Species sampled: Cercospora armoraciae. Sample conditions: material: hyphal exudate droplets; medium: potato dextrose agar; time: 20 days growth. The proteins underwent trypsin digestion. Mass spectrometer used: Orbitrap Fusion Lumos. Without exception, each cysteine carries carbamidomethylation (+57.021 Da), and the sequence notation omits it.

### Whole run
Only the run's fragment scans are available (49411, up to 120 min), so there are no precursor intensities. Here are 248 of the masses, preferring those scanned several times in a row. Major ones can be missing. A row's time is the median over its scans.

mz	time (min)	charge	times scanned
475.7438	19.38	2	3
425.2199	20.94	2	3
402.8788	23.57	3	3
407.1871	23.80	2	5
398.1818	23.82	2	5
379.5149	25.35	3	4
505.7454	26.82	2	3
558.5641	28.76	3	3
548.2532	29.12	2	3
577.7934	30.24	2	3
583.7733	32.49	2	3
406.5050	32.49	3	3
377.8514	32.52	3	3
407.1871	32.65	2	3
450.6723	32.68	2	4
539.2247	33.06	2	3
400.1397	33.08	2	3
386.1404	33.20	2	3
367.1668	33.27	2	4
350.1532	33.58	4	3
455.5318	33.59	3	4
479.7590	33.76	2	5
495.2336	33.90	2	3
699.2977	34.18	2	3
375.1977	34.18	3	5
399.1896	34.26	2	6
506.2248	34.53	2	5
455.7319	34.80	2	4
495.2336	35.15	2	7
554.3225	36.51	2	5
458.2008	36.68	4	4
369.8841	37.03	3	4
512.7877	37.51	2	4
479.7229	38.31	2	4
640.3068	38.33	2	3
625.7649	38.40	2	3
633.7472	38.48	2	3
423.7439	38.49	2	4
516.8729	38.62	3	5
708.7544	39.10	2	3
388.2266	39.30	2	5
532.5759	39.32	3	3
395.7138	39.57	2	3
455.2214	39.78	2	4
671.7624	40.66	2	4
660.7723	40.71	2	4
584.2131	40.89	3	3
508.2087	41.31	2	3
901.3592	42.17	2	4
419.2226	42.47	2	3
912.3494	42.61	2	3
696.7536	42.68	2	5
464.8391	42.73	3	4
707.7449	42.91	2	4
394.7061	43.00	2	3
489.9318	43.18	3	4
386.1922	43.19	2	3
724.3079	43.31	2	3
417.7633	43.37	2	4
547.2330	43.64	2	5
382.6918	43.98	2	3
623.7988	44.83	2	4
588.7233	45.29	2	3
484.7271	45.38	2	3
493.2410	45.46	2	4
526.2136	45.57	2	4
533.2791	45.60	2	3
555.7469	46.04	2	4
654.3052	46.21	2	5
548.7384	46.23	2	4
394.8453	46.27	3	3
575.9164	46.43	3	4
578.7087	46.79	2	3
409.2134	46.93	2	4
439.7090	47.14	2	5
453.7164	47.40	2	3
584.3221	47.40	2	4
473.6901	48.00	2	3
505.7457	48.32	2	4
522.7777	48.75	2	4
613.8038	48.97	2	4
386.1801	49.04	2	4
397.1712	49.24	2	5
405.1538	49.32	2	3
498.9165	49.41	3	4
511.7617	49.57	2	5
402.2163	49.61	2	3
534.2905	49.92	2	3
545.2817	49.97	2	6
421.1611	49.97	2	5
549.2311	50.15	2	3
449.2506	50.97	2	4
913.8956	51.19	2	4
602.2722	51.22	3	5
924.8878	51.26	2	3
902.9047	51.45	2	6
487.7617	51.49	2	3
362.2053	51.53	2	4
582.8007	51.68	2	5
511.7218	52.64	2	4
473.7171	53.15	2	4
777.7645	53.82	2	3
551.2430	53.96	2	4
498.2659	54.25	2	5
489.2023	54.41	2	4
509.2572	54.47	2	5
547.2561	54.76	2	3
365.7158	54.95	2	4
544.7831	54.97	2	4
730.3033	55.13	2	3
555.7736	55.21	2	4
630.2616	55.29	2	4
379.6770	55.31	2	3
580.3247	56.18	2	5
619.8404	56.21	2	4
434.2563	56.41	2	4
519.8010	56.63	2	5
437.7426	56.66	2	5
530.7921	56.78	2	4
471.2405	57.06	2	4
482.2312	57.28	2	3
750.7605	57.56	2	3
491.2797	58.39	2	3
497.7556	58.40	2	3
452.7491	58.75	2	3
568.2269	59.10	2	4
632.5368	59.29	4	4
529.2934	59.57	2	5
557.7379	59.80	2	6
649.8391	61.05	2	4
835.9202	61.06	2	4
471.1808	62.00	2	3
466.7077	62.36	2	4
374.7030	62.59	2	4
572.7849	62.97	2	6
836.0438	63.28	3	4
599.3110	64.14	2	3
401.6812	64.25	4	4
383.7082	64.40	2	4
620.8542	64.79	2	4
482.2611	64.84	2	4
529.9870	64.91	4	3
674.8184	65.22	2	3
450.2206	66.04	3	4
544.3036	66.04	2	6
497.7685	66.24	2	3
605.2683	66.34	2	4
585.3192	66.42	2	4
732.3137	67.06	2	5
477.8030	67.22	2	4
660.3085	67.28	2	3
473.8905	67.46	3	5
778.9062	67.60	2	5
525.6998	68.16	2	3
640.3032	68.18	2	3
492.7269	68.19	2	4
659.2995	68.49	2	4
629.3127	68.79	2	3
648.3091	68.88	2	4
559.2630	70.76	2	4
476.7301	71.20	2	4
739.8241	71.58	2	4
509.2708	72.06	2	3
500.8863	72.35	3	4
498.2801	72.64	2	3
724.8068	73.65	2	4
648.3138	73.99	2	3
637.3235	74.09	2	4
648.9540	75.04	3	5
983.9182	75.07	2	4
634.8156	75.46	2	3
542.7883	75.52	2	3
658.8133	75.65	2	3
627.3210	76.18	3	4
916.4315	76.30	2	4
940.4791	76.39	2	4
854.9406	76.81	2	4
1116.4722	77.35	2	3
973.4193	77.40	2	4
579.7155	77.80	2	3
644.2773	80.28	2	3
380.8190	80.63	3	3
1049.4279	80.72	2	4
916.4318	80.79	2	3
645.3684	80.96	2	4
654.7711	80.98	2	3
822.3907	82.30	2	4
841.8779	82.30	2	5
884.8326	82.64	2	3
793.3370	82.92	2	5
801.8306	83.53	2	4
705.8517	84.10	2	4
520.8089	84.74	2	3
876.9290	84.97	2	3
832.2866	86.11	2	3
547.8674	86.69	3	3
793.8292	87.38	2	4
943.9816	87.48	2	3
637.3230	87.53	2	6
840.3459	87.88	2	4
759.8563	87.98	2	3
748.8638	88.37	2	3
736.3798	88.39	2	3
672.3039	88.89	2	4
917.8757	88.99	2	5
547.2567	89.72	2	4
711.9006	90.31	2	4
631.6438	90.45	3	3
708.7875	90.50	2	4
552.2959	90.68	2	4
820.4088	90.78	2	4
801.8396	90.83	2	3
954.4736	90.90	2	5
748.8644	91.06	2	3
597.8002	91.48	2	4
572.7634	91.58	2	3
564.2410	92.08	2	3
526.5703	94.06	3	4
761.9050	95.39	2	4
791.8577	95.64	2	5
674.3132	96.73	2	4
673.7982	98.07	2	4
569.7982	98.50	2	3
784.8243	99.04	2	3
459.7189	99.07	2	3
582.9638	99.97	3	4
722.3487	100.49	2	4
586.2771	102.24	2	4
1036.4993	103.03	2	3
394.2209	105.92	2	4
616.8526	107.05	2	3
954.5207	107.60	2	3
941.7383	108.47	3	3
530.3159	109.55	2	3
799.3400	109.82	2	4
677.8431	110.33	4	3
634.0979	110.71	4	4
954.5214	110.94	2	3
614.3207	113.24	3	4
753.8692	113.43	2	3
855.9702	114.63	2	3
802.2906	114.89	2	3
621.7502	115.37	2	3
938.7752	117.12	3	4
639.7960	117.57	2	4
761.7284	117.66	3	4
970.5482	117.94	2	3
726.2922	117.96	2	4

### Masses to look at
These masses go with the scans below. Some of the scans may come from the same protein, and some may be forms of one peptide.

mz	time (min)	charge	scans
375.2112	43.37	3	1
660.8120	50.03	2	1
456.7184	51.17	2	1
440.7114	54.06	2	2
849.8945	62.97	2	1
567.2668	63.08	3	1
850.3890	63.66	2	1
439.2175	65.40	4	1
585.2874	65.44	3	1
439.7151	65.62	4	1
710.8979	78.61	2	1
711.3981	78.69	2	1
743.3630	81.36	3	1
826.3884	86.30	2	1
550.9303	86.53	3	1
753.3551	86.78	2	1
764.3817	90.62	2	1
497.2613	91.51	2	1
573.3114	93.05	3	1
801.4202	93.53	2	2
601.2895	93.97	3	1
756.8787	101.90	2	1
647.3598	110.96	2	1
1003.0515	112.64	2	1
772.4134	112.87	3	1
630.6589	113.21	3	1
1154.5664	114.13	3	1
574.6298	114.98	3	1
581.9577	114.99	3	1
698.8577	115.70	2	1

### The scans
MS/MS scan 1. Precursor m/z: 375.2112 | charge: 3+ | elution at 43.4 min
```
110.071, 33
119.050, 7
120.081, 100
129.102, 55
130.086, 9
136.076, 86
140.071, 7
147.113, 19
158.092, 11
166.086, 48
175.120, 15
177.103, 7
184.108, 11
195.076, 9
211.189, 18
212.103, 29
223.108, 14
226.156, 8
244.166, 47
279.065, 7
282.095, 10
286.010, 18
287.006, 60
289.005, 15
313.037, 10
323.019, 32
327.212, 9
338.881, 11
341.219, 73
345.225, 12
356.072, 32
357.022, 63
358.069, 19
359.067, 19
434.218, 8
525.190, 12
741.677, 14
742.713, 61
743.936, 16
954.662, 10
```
Peptide: KVDLDPNPPK as its M+1 isotope, 0.70; else another sequence or form, 0.30
Protein: Phosphatidylglycerol/phosphatidylinositol transfer protein (CKM354_000684300, A0A9P3CK60, Cercospora kikuchii), if the peptide is right
Marked peaks: y1-18 at 129.102, y1-17 at 130.086, y1 at 147.113, y2-18 at 226.156, y2 at 244.166, y3 at 341.219

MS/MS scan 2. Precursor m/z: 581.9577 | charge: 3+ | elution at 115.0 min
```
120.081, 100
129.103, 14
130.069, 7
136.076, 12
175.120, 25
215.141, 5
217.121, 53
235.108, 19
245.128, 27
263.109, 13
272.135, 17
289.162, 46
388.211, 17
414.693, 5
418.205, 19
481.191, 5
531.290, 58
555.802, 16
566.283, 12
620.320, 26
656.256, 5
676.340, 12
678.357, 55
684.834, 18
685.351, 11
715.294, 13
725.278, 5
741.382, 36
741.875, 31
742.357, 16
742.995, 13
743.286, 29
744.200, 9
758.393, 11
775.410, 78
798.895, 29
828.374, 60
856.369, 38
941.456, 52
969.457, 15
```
Peptide: FDLEESLLPFLENR plus a sodium ion in place of a proton (+21.982 Da), site not determined, 0.90
Protein: Phosphorylcholine phosphatase (CKM354_001257000, A0A9P3L1V8, Cercospora kikuchii)
Marked peaks: imm F at 120.081, y1 at 175.120, a2 at 235.108, int(PF) at 245.128, y2-17 at 272.135, y2 at 289.162, y6^2 at 388.211, y3 at 418.205, int(LEE(na)S) at 481.191, y4 at 531.290, y10^2 at 620.320, b5 at 656.256, y5 at 678.357, a6 at 715.294, b6-18 at 725.278, y12^2 at 741.382, b6 at 743.286, y6 at 775.410, y13^2 at 798.895, a7 at 828.374, b7 at 856.369, a8 at 941.456, b8 at 969.457

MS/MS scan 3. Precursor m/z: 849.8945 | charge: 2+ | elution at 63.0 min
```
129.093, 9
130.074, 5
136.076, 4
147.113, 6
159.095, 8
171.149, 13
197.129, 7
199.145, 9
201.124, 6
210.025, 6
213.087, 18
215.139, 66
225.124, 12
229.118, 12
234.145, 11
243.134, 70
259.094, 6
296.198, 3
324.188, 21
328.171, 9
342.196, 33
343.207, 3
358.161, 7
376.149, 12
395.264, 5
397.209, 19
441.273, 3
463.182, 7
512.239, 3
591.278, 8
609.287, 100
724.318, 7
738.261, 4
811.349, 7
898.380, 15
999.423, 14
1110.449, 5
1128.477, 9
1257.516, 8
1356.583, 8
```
Peptide: EIVVEETSSDPDYSK as its M+1 isotope, 0.99
Protein: Cofilin (CKM354_001048000, A0A9P3FJR7, Cercospora kikuchii)
Marked peaks: imm Y at 136.076, y1 at 147.113, int(VV-28) at 171.149, int(VV) at 199.145, int(VE-28) at 201.124, int(DP) at 213.087, a2 at 215.139, b2-18 at 225.124, int(VE) at 229.118, y2 at 234.145, b2 at 243.134, int(EE) at 259.094, b3-18 at 324.188, int(VEE) at 358.161, int(PDY) at 376.149, y3 at 397.209, b4 at 441.273, int(PDYS) at 463.182, y4 at 512.239, y5-18 at 591.278, y5 at 609.287, y6 at 724.318, y7 at 811.349, y8 at 898.380, y9 at 999.423, y10-18 at 1110.449, y10 at 1128.477, y11 at 1257.516, y12 at 1356.583

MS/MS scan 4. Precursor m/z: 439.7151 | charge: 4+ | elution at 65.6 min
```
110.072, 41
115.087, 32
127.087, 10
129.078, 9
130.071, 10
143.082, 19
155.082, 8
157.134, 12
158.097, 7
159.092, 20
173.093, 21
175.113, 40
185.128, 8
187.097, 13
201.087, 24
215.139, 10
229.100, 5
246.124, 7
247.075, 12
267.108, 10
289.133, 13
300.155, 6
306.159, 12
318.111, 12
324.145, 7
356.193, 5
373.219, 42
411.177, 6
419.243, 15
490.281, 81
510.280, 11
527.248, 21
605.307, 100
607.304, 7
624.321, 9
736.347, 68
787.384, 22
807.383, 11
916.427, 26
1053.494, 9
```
Peptide: IAELSWHEYNHPTR as its M+3 isotope, 0.90
Protein: Peptide hydrolase (CB0940_11911, A0A2G5IE39, Cercospora beticola)
Marked peaks: imm H at 110.072, a2 at 157.134, imm W at 159.092, b2 at 185.128, y3-17 at 356.193, y3 at 373.219, int(SWH) at 411.177, y4 at 510.280, y8^2 at 527.248, y5 at 624.321, y6 at 787.384, y7 at 916.427, y8 at 1053.494

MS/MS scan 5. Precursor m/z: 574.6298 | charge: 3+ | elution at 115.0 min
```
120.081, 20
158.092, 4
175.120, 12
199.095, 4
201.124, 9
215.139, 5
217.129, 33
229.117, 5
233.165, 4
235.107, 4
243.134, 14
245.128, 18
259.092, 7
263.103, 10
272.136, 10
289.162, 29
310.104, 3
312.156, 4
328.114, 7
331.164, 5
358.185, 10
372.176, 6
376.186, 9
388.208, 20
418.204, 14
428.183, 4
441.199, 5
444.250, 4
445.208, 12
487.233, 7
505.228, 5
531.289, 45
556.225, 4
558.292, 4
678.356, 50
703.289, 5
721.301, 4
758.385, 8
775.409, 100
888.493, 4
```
Compared with scan 2, the neutral mass is about 21.98 Da lighter. Shared peaks include scan 2's y1, y2, y3, y4, y5, y6 and y6^2. Shifted by that mass: that scan's b6 to 721.301.
Peptide: FDLEESLLPFLENR, 0.99
Protein: Phosphorylcholine phosphatase (CKM354_001257000, A0A9P3L1V8, Cercospora kikuchii)
Marked peaks: imm F at 120.081, y1-17 at 158.092, y1 at 175.120, int(SL) at 201.124, int(LE-28) at 215.139, int(DL) at 229.117, a2 at 235.107, int(LE) at 243.134, int(PF) at 245.128, int(EE) at 259.092, b2 at 263.103, y2-17 at 272.136, y2 at 289.162, int(LEE) at 372.176, b3 at 376.186, y6^2 at 388.208, y3 at 418.204, b4 at 505.228, y4 at 531.289, y5 at 678.356, b6-18 at 703.289, b6 at 721.301, y6-17 at 758.385, y6 at 775.409, y7 at 888.493

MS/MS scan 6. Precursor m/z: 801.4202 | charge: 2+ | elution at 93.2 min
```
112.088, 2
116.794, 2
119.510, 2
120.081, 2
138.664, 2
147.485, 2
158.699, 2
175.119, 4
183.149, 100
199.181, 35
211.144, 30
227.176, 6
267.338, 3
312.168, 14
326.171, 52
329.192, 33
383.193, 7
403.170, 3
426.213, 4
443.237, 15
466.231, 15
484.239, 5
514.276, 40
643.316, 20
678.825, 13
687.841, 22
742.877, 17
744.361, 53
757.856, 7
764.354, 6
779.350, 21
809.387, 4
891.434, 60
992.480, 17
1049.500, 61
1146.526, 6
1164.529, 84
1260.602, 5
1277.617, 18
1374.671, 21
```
Peptide: LIPLDGTFTEANPGR as its M+1 isotope, 0.99
Protein: Glucose-methanol-choline oxidoreductase N-terminal domain-containing protein (CKM354_001072700, A0A9P3FJW7, Cercospora kikuchii)
Marked peaks: imm R-17 at 112.088, imm F at 120.081, y1 at 175.119, int(IP-28) at 183.149, a2 at 199.181, int(IP) at 211.144, b2 at 227.176, y3-17 at 312.168, int(PLD) at 326.171, y3 at 329.192, int(PLDG) at 383.193, y4-17 at 426.213, y4 at 443.237, int(PLDGT) at 484.239, y5 at 514.276, y6 at 643.316, y13-18^2 at 678.825, y13^2 at 687.841, y7 at 744.361, y8 at 891.434, y9 at 992.480, y10 at 1049.500, y11-18 at 1146.526, y11 at 1164.529, y12-17 at 1260.602, y12 at 1277.617, y13 at 1374.671

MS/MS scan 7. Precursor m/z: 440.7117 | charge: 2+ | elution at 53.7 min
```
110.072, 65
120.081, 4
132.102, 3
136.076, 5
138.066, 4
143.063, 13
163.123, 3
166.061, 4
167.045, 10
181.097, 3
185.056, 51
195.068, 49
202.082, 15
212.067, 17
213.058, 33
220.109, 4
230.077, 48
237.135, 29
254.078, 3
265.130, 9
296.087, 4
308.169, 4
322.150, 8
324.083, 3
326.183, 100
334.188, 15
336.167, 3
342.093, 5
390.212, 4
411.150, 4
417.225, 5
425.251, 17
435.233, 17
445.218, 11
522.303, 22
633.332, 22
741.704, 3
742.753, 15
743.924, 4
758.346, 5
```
Peptide: DNEPVHGL, 0.99
Protein: Peptide hydrolase (CB0940_11911, A0A2G5IE39, Cercospora beticola)
Marked peaks: imm H at 110.072, y1 at 132.102, a2 at 202.082, b2-18 at 212.067, b2 at 230.077, int(VH) at 237.135, y3-18 at 308.169, y3 at 326.183, int(PVH) at 334.188, b3-17 at 342.093, y4 at 425.251, y5 at 522.303, y6-18 at 633.332

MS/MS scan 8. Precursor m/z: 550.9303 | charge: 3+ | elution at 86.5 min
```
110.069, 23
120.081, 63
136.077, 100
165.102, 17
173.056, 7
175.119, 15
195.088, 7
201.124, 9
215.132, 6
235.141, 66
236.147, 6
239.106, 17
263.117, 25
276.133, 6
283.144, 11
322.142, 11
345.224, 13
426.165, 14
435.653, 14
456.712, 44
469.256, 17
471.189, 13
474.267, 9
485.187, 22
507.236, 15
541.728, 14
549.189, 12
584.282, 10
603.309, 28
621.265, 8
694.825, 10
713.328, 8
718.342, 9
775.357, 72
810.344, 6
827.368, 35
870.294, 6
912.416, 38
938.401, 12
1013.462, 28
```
Peptide: VYFDITHGDEELGR, 0.99
Protein: Peptidyl-prolyl cis-trans isomerase (CKM354_001227500, A0A9P3L2G4, Cercospora kikuchii)
Marked peaks: imm H at 110.069, imm F at 120.081, imm Y at 136.077, int(GD) at 173.056, y1 at 175.119, int(HG) at 195.088, y3 at 345.224, int(YFD) at 426.165, y8^2 at 456.712, y4 at 474.267, y9^2 at 507.236, y5 at 603.309, y12^2 at 694.825, y6 at 718.342, y7 at 775.357, y8 at 912.416, y9 at 1013.462

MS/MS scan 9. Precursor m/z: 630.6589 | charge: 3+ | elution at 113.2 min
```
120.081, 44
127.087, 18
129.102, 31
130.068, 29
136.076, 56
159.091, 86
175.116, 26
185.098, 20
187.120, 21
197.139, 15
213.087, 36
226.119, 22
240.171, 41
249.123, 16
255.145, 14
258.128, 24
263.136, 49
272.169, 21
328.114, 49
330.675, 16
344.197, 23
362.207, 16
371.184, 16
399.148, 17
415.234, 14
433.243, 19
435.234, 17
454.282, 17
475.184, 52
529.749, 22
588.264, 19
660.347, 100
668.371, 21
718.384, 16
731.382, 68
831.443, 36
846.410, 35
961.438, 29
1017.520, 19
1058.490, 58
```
Peptide: ITFIAWVPDDAPQYPR as its M+1 isotope, 0.98
Protein: Cofilin (CKM354_001048000, A0A9P3FJR7, Cercospora kikuchii)
Marked peaks: imm F at 120.081, imm Y at 136.076, imm W at 159.091, y1 at 175.116, int(PD) at 213.087, int(PQ) at 226.119, int(TF) at 249.123, y2-17 at 255.145, y2 at 272.169, int(PDD) at 328.114, y5^2 at 330.675, b3-18 at 344.197, b3 at 362.207, int(PDDA) at 399.148, int(TFIA) at 433.243, y3 at 435.234, y9^2 at 529.749, y5 at 660.347, y6 at 731.382, y7 at 846.410, y8 at 961.438, y9 at 1058.490

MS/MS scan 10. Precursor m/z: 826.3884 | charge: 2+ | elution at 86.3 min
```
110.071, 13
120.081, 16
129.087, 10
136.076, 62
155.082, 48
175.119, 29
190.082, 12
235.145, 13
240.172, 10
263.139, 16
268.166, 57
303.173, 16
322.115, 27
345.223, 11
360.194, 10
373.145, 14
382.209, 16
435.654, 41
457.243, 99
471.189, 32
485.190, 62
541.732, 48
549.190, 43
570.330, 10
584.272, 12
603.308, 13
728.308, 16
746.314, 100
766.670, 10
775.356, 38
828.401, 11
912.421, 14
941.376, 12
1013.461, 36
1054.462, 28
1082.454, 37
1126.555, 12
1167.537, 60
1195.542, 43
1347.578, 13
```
Peptide: VYFDITHGDEELGR as its M+1 isotope, 0.90
Protein: Peptidyl-prolyl cis-trans isomerase (CKM354_001227500, A0A9P3L2G4, Cercospora kikuchii)
Marked peaks: imm H at 110.071, imm F at 120.081, imm Y at 136.076, y1 at 175.119, a2 at 235.145, b2 at 263.139, y3 at 345.223, a3 at 382.209, y4-17 at 457.243, y5 at 603.308, y7 at 775.356, y8 at 912.421, y9 at 1013.461, y10 at 1126.555

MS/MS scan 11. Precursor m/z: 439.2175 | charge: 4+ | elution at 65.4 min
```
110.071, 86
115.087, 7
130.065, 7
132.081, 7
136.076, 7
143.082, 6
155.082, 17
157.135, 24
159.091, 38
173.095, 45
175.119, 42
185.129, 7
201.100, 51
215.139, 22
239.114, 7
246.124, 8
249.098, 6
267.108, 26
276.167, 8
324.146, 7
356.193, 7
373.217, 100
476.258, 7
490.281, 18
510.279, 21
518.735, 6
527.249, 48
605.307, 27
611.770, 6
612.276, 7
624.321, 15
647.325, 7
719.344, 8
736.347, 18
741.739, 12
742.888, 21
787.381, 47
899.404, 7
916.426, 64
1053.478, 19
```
Peptide: IAELSWHEYNHPTR as its M+1 isotope, 0.99
Protein: Peptide hydrolase (CB0940_11911, A0A2G5IE39, Cercospora beticola)
Marked peaks: imm H at 110.071, imm Y at 136.076, a2 at 157.135, imm W at 159.091, y1 at 175.119, b2 at 185.129, int(HE-28) at 239.114, int(HE-18) at 249.098, int(HE) at 267.108, y2 at 276.167, int(WH) at 324.146, y3-17 at 356.193, y3 at 373.217, y4 at 510.279, y8-17^2 at 518.735, y8^2 at 527.249, y9-17^2 at 611.770, y9-17^2 isotope at 612.276, y5 at 624.321, y6 at 787.381, y7-17 at 899.404, y7 at 916.426, y8 at 1053.478

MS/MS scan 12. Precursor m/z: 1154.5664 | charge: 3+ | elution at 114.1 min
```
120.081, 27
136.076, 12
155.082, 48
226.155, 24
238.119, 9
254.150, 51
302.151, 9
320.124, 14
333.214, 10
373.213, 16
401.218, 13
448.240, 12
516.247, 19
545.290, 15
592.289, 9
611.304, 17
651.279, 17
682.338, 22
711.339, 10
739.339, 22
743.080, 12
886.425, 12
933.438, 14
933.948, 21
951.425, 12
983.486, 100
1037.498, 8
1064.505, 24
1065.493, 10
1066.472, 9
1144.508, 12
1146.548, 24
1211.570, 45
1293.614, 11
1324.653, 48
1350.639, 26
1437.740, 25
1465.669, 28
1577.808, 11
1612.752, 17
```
Peptide: TSVAQDHPDIFIIGTPGVFN(deam)GFYPGFAYDSVK as its M+1 isotope, 0.90
Protein: Glucose-methanol-choline oxidoreductase N-terminal domain-containing protein (CKM354_001072700, A0A9P3FJW7, Cercospora kikuchii)
Marked peaks: imm F at 120.081, imm Y at 136.076, int(PG) at 155.082, int(PGV) at 254.150, int(PGF) at 302.151, int(FN(deam)G) at 320.124, y3 at 333.214, int(PGVF) at 401.218, y4 at 448.240, int(PGVFN(deam)) at 516.247, y5 at 611.304, int(PGFAYD) at 651.279, y6 at 682.338, a7 at 711.339, b7 at 739.339, y8 at 886.425, y17^2 at 933.438, y17^2 isotope at 933.948, b9 at 951.425, y9 at 983.486, b10 at 1064.505, y10 at 1146.548, b11 at 1211.570, y11 at 1293.614, b12 at 1324.653, y12 at 1350.639, b13 at 1437.740, y13 at 1465.669, b15-18 at 1577.808, y14 at 1612.752

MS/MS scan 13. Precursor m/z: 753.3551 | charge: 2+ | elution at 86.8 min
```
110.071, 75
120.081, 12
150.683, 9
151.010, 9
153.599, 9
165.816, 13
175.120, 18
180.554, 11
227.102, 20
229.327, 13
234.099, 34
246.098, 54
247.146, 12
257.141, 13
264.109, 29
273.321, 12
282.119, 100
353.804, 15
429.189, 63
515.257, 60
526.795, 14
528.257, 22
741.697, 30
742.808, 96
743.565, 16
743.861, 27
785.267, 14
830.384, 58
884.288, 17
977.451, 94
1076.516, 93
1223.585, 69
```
Peptide: GSHFVFWENPER as its M+1 isotope, 0.99
Protein: AB hydrolase-1 domain-containing protein (CKM354_000036500, A0A9P3FBJ2, Cercospora kikuchii)
Marked peaks: imm H at 110.071, imm F at 120.081, y1 at 175.120, int(PE) at 227.102, int(FV) at 247.146, b3-18 at 264.109, b3 at 282.119, b4 at 429.189, y4 at 515.257, b5 at 528.257, y6 at 830.384, y7 at 977.451, y8 at 1076.516, y9 at 1223.585

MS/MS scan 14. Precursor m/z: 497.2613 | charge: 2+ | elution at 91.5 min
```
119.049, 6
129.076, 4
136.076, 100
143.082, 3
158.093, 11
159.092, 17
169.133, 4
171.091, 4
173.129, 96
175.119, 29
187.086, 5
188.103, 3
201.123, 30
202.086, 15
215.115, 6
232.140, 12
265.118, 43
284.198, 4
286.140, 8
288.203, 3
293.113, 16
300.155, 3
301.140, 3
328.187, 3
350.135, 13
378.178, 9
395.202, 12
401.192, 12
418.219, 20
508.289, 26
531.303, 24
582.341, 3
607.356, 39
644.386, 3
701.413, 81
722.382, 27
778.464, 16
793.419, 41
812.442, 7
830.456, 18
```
Peptide: YEGLLWGR, 0.99
Protein: Glucose-methanol-choline oxidoreductase N-terminal domain-containing protein (CKM354_001072700, A0A9P3FJW7, Cercospora kikuchii)
Marked peaks: imm Y at 136.076, y1-17 at 158.093, imm W at 159.092, y1 at 175.119, y2-17 at 215.115, y2 at 232.140, a2 at 265.118, int(GLL) at 284.198, b2 at 293.113, int(EGL) at 300.155, b3 at 350.135, y3-17 at 401.192, y3 at 418.219, y4 at 531.303, y5 at 644.386, y6 at 701.413, y7-18 at 812.442, y7 at 830.456

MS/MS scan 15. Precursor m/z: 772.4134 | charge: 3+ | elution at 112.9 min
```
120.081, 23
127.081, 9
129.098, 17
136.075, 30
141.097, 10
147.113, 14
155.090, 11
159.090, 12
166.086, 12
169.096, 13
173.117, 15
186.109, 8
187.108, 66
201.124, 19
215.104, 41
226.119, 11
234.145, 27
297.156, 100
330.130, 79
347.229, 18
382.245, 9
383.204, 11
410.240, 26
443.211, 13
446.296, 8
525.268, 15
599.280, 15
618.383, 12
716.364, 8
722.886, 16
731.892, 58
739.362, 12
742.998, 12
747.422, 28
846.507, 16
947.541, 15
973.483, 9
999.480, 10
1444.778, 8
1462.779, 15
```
Peptide: DVDLPAQIPPGTYTVEATVLSK as its M+1 isotope, 0.95
Protein: Phosphatidylglycerol/phosphatidylinositol transfer protein (CKM354_000684300, A0A9P3CK60, Cercospora kikuchii)
Marked peaks: imm Y at 136.075, y1 at 147.113, int(PA) at 169.096, a2 at 187.108, int(TV) at 201.124, b2 at 215.104, y2 at 234.145, int(PAQ) at 297.156, b3 at 330.130, y3 at 347.229, int(LPAQ) at 410.240, b4 at 443.211, y4 at 446.296, y6 at 618.383, y14-18^2 at 722.886, y14^2 at 731.892, b7 at 739.362, y7 at 747.422, y9 at 947.541, y14-18 at 1444.778, y14 at 1462.779

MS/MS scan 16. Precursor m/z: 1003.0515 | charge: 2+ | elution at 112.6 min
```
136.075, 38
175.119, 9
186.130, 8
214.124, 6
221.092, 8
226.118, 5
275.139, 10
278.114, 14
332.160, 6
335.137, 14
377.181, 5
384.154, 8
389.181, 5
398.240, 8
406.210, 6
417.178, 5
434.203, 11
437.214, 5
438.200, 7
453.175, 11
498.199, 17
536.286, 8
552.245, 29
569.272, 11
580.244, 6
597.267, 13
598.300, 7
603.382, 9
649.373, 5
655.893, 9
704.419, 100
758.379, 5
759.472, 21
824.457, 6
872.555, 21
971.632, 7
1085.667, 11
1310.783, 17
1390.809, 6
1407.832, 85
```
Peptide: YGYNVPPQNVIGVTTLLR as its M+1 isotope, 0.99
Protein: Phosphorylcholine phosphatase (CKM354_001257000, A0A9P3L1V8, Cercospora kikuchii)
Marked peaks: imm Y at 136.075, y1 at 175.119, b2 at 221.092, int(PQ) at 226.118, int(YN) at 278.114, int(GYN) at 335.137, int(YNV) at 377.181, b3 at 384.154, int(GYNV) at 434.203, int(PPQN) at 437.214, b4 at 498.199, int(PPQNV) at 536.286, a5 at 569.272, b5-17 at 580.244, b5 at 597.267, y5 at 603.382, y12^2 at 655.893, y13^2 at 704.419, y7 at 759.472, y8 at 872.555, y9 at 971.632, y10 at 1085.667, y12 at 1310.783, y13-17 at 1390.809, y13 at 1407.832

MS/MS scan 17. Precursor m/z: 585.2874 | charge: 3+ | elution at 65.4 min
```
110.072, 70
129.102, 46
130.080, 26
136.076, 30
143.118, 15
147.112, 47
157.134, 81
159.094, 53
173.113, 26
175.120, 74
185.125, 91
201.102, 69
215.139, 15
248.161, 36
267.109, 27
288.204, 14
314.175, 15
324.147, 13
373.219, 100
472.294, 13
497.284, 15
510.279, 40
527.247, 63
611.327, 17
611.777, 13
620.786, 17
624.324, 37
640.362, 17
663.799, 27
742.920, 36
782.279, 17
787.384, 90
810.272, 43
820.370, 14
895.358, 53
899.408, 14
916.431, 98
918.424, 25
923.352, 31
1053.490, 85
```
Peptide: IAELSWHEYNHPTR as its M+1 isotope, 0.99
Protein: Peptide hydrolase (CB0940_11911, A0A2G5IE39, Cercospora beticola)
Marked peaks: imm H at 110.072, imm Y at 136.076, a2 at 157.134, imm W at 159.094, y1 at 175.120, b2 at 185.125, int(HE) at 267.109, b3 at 314.175, int(WH) at 324.147, y3 at 373.219, y4 at 510.279, y8^2 at 527.247, y9-17^2 at 611.777, y5 at 624.324, y10^2 at 663.799, y6 at 787.384, y13^2 at 820.370, y7-17 at 899.408, y7 at 916.431, y8 at 1053.490

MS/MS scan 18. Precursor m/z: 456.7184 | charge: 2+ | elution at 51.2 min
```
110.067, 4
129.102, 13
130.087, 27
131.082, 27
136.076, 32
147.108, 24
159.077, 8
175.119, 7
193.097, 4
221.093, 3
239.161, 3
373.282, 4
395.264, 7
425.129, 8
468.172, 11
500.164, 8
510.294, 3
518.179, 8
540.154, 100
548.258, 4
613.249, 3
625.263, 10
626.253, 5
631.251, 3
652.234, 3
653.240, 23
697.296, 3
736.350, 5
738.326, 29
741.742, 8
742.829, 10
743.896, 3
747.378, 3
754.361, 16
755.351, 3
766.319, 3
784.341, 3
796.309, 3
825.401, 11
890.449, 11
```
Peptide: SAEDDLIK + a sodium ion in place of a proton (+21.982 Da) (site open), 0.90
Protein: Glucose-methanol-choline oxidoreductase N-terminal domain-containing protein (CKM354_001072700, A0A9P3FJW7, Cercospora kikuchii)
Marked peaks: y1-18 at 129.102, y1-17 at 130.087, a2 at 131.082, b2 at 159.077, y3 at 373.282, b4 at 425.129, b5 at 540.154, b6 at 653.240, y6-18 at 736.350, a7 at 738.326, y6 at 754.361, b7 at 766.319, y7 at 825.401

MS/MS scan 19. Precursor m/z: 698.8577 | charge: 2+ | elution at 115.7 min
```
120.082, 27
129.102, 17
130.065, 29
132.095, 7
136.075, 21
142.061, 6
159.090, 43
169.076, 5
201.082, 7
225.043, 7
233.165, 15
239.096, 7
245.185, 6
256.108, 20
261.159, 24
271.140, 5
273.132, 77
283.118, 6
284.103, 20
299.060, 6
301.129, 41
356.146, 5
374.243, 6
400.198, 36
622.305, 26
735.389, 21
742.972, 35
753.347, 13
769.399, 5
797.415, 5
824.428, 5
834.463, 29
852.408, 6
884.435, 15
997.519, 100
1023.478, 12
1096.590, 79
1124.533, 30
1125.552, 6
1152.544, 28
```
Peptide: NWVYVLPEEIL with a sodium ion in place of a proton (+21.982 Da) (unlocalised), 0.90
Protein: Phosphorylcholine phosphatase (CKM354_001257000, A0A9P3L1V8, Cercospora kikuchii)
Marked peaks: imm Y at 136.075, imm W at 159.090, y2 at 245.185, a2 at 273.132, b2-18 at 283.118, b2-17 at 284.103, b2 at 301.129, b3 at 400.198, y5 at 622.305, y6 at 735.389, y7 at 834.463, y8 at 997.519, y9 at 1096.590

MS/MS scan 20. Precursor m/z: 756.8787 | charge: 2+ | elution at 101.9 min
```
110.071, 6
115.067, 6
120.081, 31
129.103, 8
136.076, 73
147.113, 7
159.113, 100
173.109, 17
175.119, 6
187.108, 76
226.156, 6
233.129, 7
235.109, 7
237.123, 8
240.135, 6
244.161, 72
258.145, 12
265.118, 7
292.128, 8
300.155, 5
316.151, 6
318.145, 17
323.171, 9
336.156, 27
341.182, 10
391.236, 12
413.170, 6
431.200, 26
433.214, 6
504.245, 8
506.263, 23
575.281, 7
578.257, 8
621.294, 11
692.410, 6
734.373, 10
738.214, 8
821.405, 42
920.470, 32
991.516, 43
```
Peptide: SVATYAVSLDDFPK, 0.99
Protein: Peptide hydrolase (CB0940_11911, A0A2G5IE39, Cercospora beticola)
Marked peaks: imm F at 120.081, y1-18 at 129.103, imm Y at 136.076, y1 at 147.113, a2 at 159.113, b2 at 187.108, y2-18 at 226.156, int(YA) at 235.109, int(TY-28) at 237.123, b3-18 at 240.135, y2 at 244.161, b3 at 258.145, int(TY) at 265.118, int(SLD) at 316.151, int(ATY-18) at 318.145, int(ATY) at 336.156, b4-18 at 341.182, y3 at 391.236, b5-18 at 504.245, y4 at 506.263, b6-18 at 575.281, y5 at 621.294, y6 at 734.373, y7 at 821.405, y8 at 920.470, y9 at 991.516

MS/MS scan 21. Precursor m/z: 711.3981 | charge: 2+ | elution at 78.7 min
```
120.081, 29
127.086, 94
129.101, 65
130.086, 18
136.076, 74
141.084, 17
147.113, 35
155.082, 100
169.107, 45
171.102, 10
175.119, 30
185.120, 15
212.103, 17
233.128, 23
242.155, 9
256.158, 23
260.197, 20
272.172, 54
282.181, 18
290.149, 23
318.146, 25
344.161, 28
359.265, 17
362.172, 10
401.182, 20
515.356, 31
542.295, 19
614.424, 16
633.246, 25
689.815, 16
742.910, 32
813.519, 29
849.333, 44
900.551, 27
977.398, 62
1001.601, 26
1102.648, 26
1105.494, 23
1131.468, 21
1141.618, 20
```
Peptide: GPYTTSGAAVGVVLK as its M+2 isotope, 0.99
Protein: Glucose-methanol-choline oxidoreductase N-terminal domain-containing protein (CKM354_001072700, A0A9P3FJW7, Cercospora kikuchii)
Marked peaks: a2 at 127.086, y1-18 at 129.101, y1-17 at 130.086, imm Y at 136.076, y1 at 147.113, b2 at 155.082, y2 at 260.197, a3 at 290.149, b3 at 318.146, int(PYT-18) at 344.161, y3 at 359.265, int(PYT) at 362.172, b4-18 at 401.182, y5 at 515.356, y6 at 614.424, y9 at 813.519, y10 at 900.551, y11 at 1001.601, y12 at 1102.648

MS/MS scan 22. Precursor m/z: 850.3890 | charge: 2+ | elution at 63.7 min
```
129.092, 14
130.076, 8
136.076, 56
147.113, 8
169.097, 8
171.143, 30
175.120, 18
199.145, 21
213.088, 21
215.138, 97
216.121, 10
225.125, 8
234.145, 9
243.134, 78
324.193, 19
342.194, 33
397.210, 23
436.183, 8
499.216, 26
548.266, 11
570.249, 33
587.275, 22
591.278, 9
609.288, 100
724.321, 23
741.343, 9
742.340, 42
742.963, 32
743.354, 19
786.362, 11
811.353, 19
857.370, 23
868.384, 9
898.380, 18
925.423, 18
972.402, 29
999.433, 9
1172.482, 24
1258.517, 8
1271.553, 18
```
Peptide: EIVVEETSSDPDYSK as its M+2 isotope, 0.90
Protein: Cofilin (CKM354_001048000, A0A9P3FJR7, Cercospora kikuchii)
Marked peaks: imm Y at 136.076, y1 at 147.113, int(VV) at 199.145, int(DP) at 213.088, a2 at 215.138, b2-18 at 225.125, y2 at 234.145, b2 at 243.134, b3-18 at 324.193, y3 at 397.210, y5-18 at 591.278, y5 at 609.288, y6 at 724.321, y7 at 811.353, y8 at 898.380, y9 at 999.433

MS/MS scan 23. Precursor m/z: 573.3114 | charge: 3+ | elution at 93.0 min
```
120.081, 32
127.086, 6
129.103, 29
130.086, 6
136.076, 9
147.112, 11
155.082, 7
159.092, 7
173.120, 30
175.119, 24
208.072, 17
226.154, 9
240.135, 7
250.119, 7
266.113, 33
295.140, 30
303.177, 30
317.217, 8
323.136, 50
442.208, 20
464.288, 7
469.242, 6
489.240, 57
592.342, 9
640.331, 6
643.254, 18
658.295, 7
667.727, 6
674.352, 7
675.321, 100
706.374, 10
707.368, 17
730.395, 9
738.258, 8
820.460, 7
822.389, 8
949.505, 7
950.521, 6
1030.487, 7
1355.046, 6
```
Peptide: LSGIGPKDELDQFGIK as its M+1 isotope, 0.99
Protein: Glucose-methanol-choline oxidoreductase N-terminal domain-containing protein (CKM354_001072700, A0A9P3FJW7, Cercospora kikuchii)
Marked peaks: imm F at 120.081, y1-18 at 129.103, y1-17 at 130.086, y1 at 147.112, b3-18 at 240.135, y3 at 317.217, y4 at 464.288, y5 at 592.342, y6 at 707.368, y13^2 at 730.395, y7 at 820.460, y8 at 949.505

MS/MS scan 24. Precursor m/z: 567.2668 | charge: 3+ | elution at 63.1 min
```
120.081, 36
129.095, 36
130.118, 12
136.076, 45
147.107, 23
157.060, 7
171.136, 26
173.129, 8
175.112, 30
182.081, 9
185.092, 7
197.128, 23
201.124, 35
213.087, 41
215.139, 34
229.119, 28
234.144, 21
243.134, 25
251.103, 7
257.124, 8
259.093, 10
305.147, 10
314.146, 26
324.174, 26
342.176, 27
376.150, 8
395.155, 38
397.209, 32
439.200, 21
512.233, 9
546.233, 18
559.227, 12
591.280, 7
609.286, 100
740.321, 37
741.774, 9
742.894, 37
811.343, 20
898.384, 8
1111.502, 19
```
Peptide: EIVVEETSSDPDYSK as its M+2 isotope, 0.99
Protein: Cofilin (CKM354_001048000, A0A9P3FJR7, Cercospora kikuchii)
Marked peaks: imm Y at 136.076, a2 at 215.139, y2 at 234.144, b2 at 243.134, y5^2 at 305.147, int(PDY) at 376.150, y3 at 397.209, y4 at 512.233, y5-18 at 591.280, y5 at 609.286, y7 at 811.343, y8 at 898.384

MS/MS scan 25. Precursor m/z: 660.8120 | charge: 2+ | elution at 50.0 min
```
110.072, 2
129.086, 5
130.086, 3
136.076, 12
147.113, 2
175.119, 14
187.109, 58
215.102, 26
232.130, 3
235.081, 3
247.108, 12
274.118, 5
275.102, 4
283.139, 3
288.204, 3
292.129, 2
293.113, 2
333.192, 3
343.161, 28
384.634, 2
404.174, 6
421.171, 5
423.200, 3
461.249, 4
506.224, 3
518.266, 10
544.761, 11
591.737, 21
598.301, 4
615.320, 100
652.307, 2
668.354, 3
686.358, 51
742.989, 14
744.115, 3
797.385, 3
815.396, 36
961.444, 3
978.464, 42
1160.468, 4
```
Peptide: DVQYEAPGGAGTR, 0.99
Protein: Cofilin (CKM354_001048000, A0A9P3FJR7, Cercospora kikuchii)
Marked peaks: imm Y at 136.076, y1 at 175.119, a2 at 187.109, b2 at 215.102, int(YE-18) at 275.102, int(APGG) at 283.139, int(QY) at 292.129, int(YE) at 293.113, b3 at 343.161, int(QYE) at 421.171, y5 at 461.249, b4 at 506.224, y6 at 518.266, y11-18^2 at 544.761, y7 at 615.320, y8 at 686.358, y9-18 at 797.385, y9 at 815.396, y10-17 at 961.444, y10 at 978.464

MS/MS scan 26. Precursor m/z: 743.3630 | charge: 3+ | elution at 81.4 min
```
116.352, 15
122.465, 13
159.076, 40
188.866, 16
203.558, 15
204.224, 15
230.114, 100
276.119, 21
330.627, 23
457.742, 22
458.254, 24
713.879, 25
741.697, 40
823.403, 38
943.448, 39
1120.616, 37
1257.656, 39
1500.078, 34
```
Peptide: TGALGGCSEHHALITTYPWR as its M+1 isotope, 0.90
Protein: Glucose-methanol-choline oxidoreductase N-terminal domain-containing protein (CKM354_001072700, A0A9P3FJW7, Cercospora kikuchii)
Marked peaks: b2 at 159.076, b3 at 230.114, y3 at 458.254, y6 at 823.403, y9 at 1120.616, y10 at 1257.656

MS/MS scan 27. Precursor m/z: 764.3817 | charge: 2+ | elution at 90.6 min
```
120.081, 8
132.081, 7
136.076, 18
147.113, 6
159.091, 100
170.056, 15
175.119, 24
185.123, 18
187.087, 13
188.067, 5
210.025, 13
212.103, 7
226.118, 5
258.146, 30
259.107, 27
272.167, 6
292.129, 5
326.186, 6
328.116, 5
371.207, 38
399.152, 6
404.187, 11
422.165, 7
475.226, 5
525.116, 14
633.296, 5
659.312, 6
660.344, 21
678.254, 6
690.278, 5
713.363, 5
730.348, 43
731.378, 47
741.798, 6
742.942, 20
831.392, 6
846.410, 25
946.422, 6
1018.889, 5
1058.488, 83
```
Peptide: IAWVPDDAPQYPR, 0.99
Protein: Cofilin (CKM354_001048000, A0A9P3FJR7, Cercospora kikuchii)
Marked peaks: imm Y at 136.076, imm W at 159.091, y1 at 175.119, int(PQ) at 226.118, y2 at 272.167, int(QY) at 292.129, b3 at 371.207, int(PDDA) at 399.152, y5 at 660.344, y6 at 731.378, y7 at 846.410, y9 at 1058.488

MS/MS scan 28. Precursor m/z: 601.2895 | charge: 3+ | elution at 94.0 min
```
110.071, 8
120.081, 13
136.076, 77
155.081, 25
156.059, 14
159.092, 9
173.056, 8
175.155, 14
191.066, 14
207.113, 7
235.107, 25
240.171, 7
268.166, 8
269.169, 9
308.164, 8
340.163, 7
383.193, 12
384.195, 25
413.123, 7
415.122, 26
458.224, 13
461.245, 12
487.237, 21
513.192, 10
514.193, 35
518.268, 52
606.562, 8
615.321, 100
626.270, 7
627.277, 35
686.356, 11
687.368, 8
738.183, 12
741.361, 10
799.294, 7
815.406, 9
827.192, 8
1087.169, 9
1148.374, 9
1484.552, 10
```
Peptide: YAVFDVQYEAPGGAGTR as its M+1 isotope, 0.90
Protein: Cofilin (CKM354_001048000, A0A9P3FJR7, Cercospora kikuchii)
Marked peaks: imm F at 120.081, imm Y at 136.076, int(PG) at 155.081, a2 at 207.113, b2 at 235.107, y7^2 at 308.164, int(PGGAG) at 340.163, y5 at 461.245, y6 at 518.268, y7 at 615.321, y8 at 686.356, y9 at 815.406

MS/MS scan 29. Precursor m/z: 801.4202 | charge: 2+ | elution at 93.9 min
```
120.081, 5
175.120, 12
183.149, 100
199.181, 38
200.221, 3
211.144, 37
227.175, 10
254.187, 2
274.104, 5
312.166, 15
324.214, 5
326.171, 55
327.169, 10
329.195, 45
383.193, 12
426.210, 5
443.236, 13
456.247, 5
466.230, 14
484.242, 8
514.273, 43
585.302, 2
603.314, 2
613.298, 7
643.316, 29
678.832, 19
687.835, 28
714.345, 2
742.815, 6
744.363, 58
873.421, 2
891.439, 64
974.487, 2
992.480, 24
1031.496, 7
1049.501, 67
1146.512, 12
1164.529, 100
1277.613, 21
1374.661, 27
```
Peptide: LIPLDGTFTEANPGR as its M+1 isotope, 0.99
Protein: Glucose-methanol-choline oxidoreductase N-terminal domain-containing protein (CKM354_001072700, A0A9P3FJW7, Cercospora kikuchii)
Marked peaks: imm F at 120.081, y1 at 175.120, int(IP-28) at 183.149, a2 at 199.181, int(IP) at 211.144, b2 at 227.175, int(DGT) at 274.104, y3-17 at 312.166, int(PLD) at 326.171, y3 at 329.195, int(PLDG) at 383.193, y4-17 at 426.210, y4 at 443.236, int(PLDGT) at 484.242, y5 at 514.273, y6 at 643.316, y13-18^2 at 678.832, y13^2 at 687.835, y7 at 744.363, y8-18 at 873.421, y8 at 891.439, y9 at 992.480, y10-18 at 1031.496, y10 at 1049.501, y11-18 at 1146.512, y11 at 1164.529, y12 at 1277.613, y13 at 1374.661

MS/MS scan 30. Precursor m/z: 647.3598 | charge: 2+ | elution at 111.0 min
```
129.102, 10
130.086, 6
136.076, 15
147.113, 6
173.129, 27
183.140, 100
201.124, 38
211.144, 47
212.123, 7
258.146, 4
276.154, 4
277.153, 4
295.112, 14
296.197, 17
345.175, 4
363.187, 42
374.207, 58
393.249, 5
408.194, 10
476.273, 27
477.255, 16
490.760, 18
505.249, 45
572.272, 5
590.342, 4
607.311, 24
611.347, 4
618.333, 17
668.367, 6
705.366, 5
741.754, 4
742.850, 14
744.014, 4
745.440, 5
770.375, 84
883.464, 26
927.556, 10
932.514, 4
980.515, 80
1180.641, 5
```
Peptide: ISLPIYMISEK, 0.99
Protein: Glucose-methanol-choline oxidoreductase N-terminal domain-containing protein (CKM354_001072700, A0A9P3FJW7, Cercospora kikuchii)
Marked peaks: y1-18 at 129.102, y1-17 at 130.086, imm Y at 136.076, y1 at 147.113, a2 at 173.129, b2 at 201.124, int(LP) at 211.144, y2-18 at 258.146, y2 at 276.154, int(IY) at 277.153, int(YM) at 295.112, b3-18 at 296.197, y3-18 at 345.175, y3 at 363.187, int(PIY) at 374.207, b4-18 at 393.249, int(IYM) at 408.194, y4 at 476.273, y8^2 at 490.760, int(PIYM) at 505.249, y5 at 607.311, int(PIYMI) at 618.333, int(PIYMIS) at 705.366, y6 at 770.375, y7 at 883.464, y8 at 980.515, y10 at 1180.641

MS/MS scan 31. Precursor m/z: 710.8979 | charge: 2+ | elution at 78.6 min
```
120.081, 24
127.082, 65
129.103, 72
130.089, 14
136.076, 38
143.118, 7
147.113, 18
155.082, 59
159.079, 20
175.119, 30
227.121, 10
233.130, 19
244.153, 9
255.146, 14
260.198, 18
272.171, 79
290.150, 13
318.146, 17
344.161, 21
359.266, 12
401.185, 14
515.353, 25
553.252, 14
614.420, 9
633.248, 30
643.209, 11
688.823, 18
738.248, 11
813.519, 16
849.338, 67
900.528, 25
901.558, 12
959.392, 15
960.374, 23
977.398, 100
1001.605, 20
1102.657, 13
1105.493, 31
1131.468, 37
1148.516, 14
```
Peptide: GPYTTSGAAVGVVLK as its M+1 isotope, 0.99
Protein: Glucose-methanol-choline oxidoreductase N-terminal domain-containing protein (CKM354_001072700, A0A9P3FJW7, Cercospora kikuchii)
Marked peaks: y1-18 at 129.103, imm Y at 136.076, y1 at 147.113, b2 at 155.082, y2 at 260.198, a3 at 290.150, b3 at 318.146, y3 at 359.266, b4-18 at 401.185, y5 at 515.353, y6 at 614.420, y9 at 813.519, y11 at 1001.605, y12 at 1102.657

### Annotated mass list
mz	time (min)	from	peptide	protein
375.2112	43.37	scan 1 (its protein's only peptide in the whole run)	KVDLDPNPPK as its M+1 isotope (uncertain)	Phosphatidylglycerol/phosphatidylinositol transfer protein (A0A9P3CK60), if the peptide is right (rests on one peptide)
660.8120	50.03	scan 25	DVQYEAPGGAGTR	Cofilin (A0A9P3FJR7)
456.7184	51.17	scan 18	SAEDDLIK, carrying a sodium ion in place of a proton (+21.982 Da) at an undetermined site	Glucose-methanol-choline oxidoreductase N-terminal domain-containing protein (A0A9P3FJW7)
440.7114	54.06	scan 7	DNEPVHGL	Peptide hydrolase (A0A2G5IE39)
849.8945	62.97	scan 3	EIVVEETSSDPDYSK as its M+1 isotope	Cofilin (A0A9P3FJR7)
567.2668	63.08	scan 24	EIVVEETSSDPDYSK as its M+2 isotope	Cofilin (A0A9P3FJR7)
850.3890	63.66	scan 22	EIVVEETSSDPDYSK as its M+2 isotope	Cofilin (A0A9P3FJR7)
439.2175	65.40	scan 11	IAELSWHEYNHPTR as its M+1 isotope	Peptide hydrolase (A0A2G5IE39)
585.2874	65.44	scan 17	IAELSWHEYNHPTR as its M+1 isotope	Peptide hydrolase (A0A2G5IE39)
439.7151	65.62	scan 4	IAELSWHEYNHPTR as its M+3 isotope	Peptide hydrolase (A0A2G5IE39)
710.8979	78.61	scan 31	GPYTTSGAAVGVVLK as its M+1 isotope	Glucose-methanol-choline oxidoreductase N-terminal domain-containing protein (A0A9P3FJW7)
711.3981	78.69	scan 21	GPYTTSGAAVGVVLK as its M+2 isotope	Glucose-methanol-choline oxidoreductase N-terminal domain-containing protein (A0A9P3FJW7)
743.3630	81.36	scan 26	TGALGGCSEHHALITTYPWR as its M+1 isotope	Glucose-methanol-choline oxidoreductase N-terminal domain-containing protein (A0A9P3FJW7)
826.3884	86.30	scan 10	VYFDITHGDEELGR as its M+1 isotope	Peptidyl-prolyl cis-trans isomerase (A0A9P3L2G4)
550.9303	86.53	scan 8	VYFDITHGDEELGR	Peptidyl-prolyl cis-trans isomerase (A0A9P3L2G4)
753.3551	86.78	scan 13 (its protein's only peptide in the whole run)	GSHFVFWENPER as its M+1 isotope	AB hydrolase-1 domain-containing protein (A0A9P3FBJ2) (rests on one peptide)
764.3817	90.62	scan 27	IAWVPDDAPQYPR	Cofilin (A0A9P3FJR7)
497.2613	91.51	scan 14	YEGLLWGR	Glucose-methanol-choline oxidoreductase N-terminal domain-containing protein (A0A9P3FJW7)
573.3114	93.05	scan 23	LSGIGPKDELDQFGIK as its M+1 isotope	Glucose-methanol-choline oxidoreductase N-terminal domain-containing protein (A0A9P3FJW7)
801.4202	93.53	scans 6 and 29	LIPLDGTFTEANPGR as its M+1 isotope	Glucose-methanol-choline oxidoreductase N-terminal domain-containing protein (A0A9P3FJW7)
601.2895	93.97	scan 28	YAVFDVQYEAPGGAGTR as its M+1 isotope	Cofilin (A0A9P3FJR7)
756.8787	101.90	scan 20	SVATYAVSLDDFPK	Peptide hydrolase (A0A2G5IE39)
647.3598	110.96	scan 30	ISLPIYMISEK	Glucose-methanol-choline oxidoreductase N-terminal domain-containing protein (A0A9P3FJW7)
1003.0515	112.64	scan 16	YGYNVPPQNVIGVTTLLR as its M+1 isotope	Phosphorylcholine phosphatase (A0A9P3L1V8)
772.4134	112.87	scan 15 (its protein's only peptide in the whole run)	DVDLPAQIPPGTYTVEATVLSK as its M+1 isotope	Phosphatidylglycerol/phosphatidylinositol transfer protein (A0A9P3CK60) (rests on one peptide)
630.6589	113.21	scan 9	ITFIAWVPDDAPQYPR as its M+1 isotope	Cofilin (A0A9P3FJR7)
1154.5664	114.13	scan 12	TSVAQDHPDIFIIGTPGVFN(deam)GFYPGFAYDSVK as its M+1 isotope	Glucose-methanol-choline oxidoreductase N-terminal domain-containing protein (A0A9P3FJW7)
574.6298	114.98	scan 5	FDLEESLLPFLENR	Phosphorylcholine phosphatase (A0A9P3L1V8)
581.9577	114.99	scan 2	FDLEESLLPFLENR plus a sodium ion in place of a proton (+21.982 Da), site not determined	Phosphorylcholine phosphatase (A0A9P3L1V8)
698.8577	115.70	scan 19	NWVYVLPEEIL with a sodium ion in place of a proton (+21.982 Da); the site is not settled	Phosphorylcholine phosphatase (A0A9P3L1V8)

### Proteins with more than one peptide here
- Scans 2, 5, 16 and 19: 3 peptides of Phosphorylcholine phosphatase (CKM354_001257000, A0A9P3L1V8, Cercospora kikuchii). These scans cover residues 69-82, 219-236 and 356-366 of its 366 residues.
- Scans 3, 9, 22, 24, 25, 27 and 28: 5 peptides of Cofilin (CKM354_001048000, A0A9P3FJR7, Cercospora kikuchii). These scans cover residues 38-52, 78-94 and 97-112 of its 155 residues.
- Scans 4, 7, 11, 17 and 20: 3 peptides of Peptide hydrolase (CB0940_11911, A0A2G5IE39, Cercospora beticola). These scans cover residues 59-72, 137-144 and 463-476 of its 501 residues.
- Scans 6, 12, 14, 18, 21, 23, 26, 29, 30 and 31: 8 peptides of Glucose-methanol-choline oxidoreductase N-terminal domain-containing protein (CKM354_001072700, A0A9P3FJW7, Cercospora kikuchii). These scans cover residues 87-94, 143-162, 376-391, 450-496, 553-560, 566-580 and 645-655 of its 664 residues.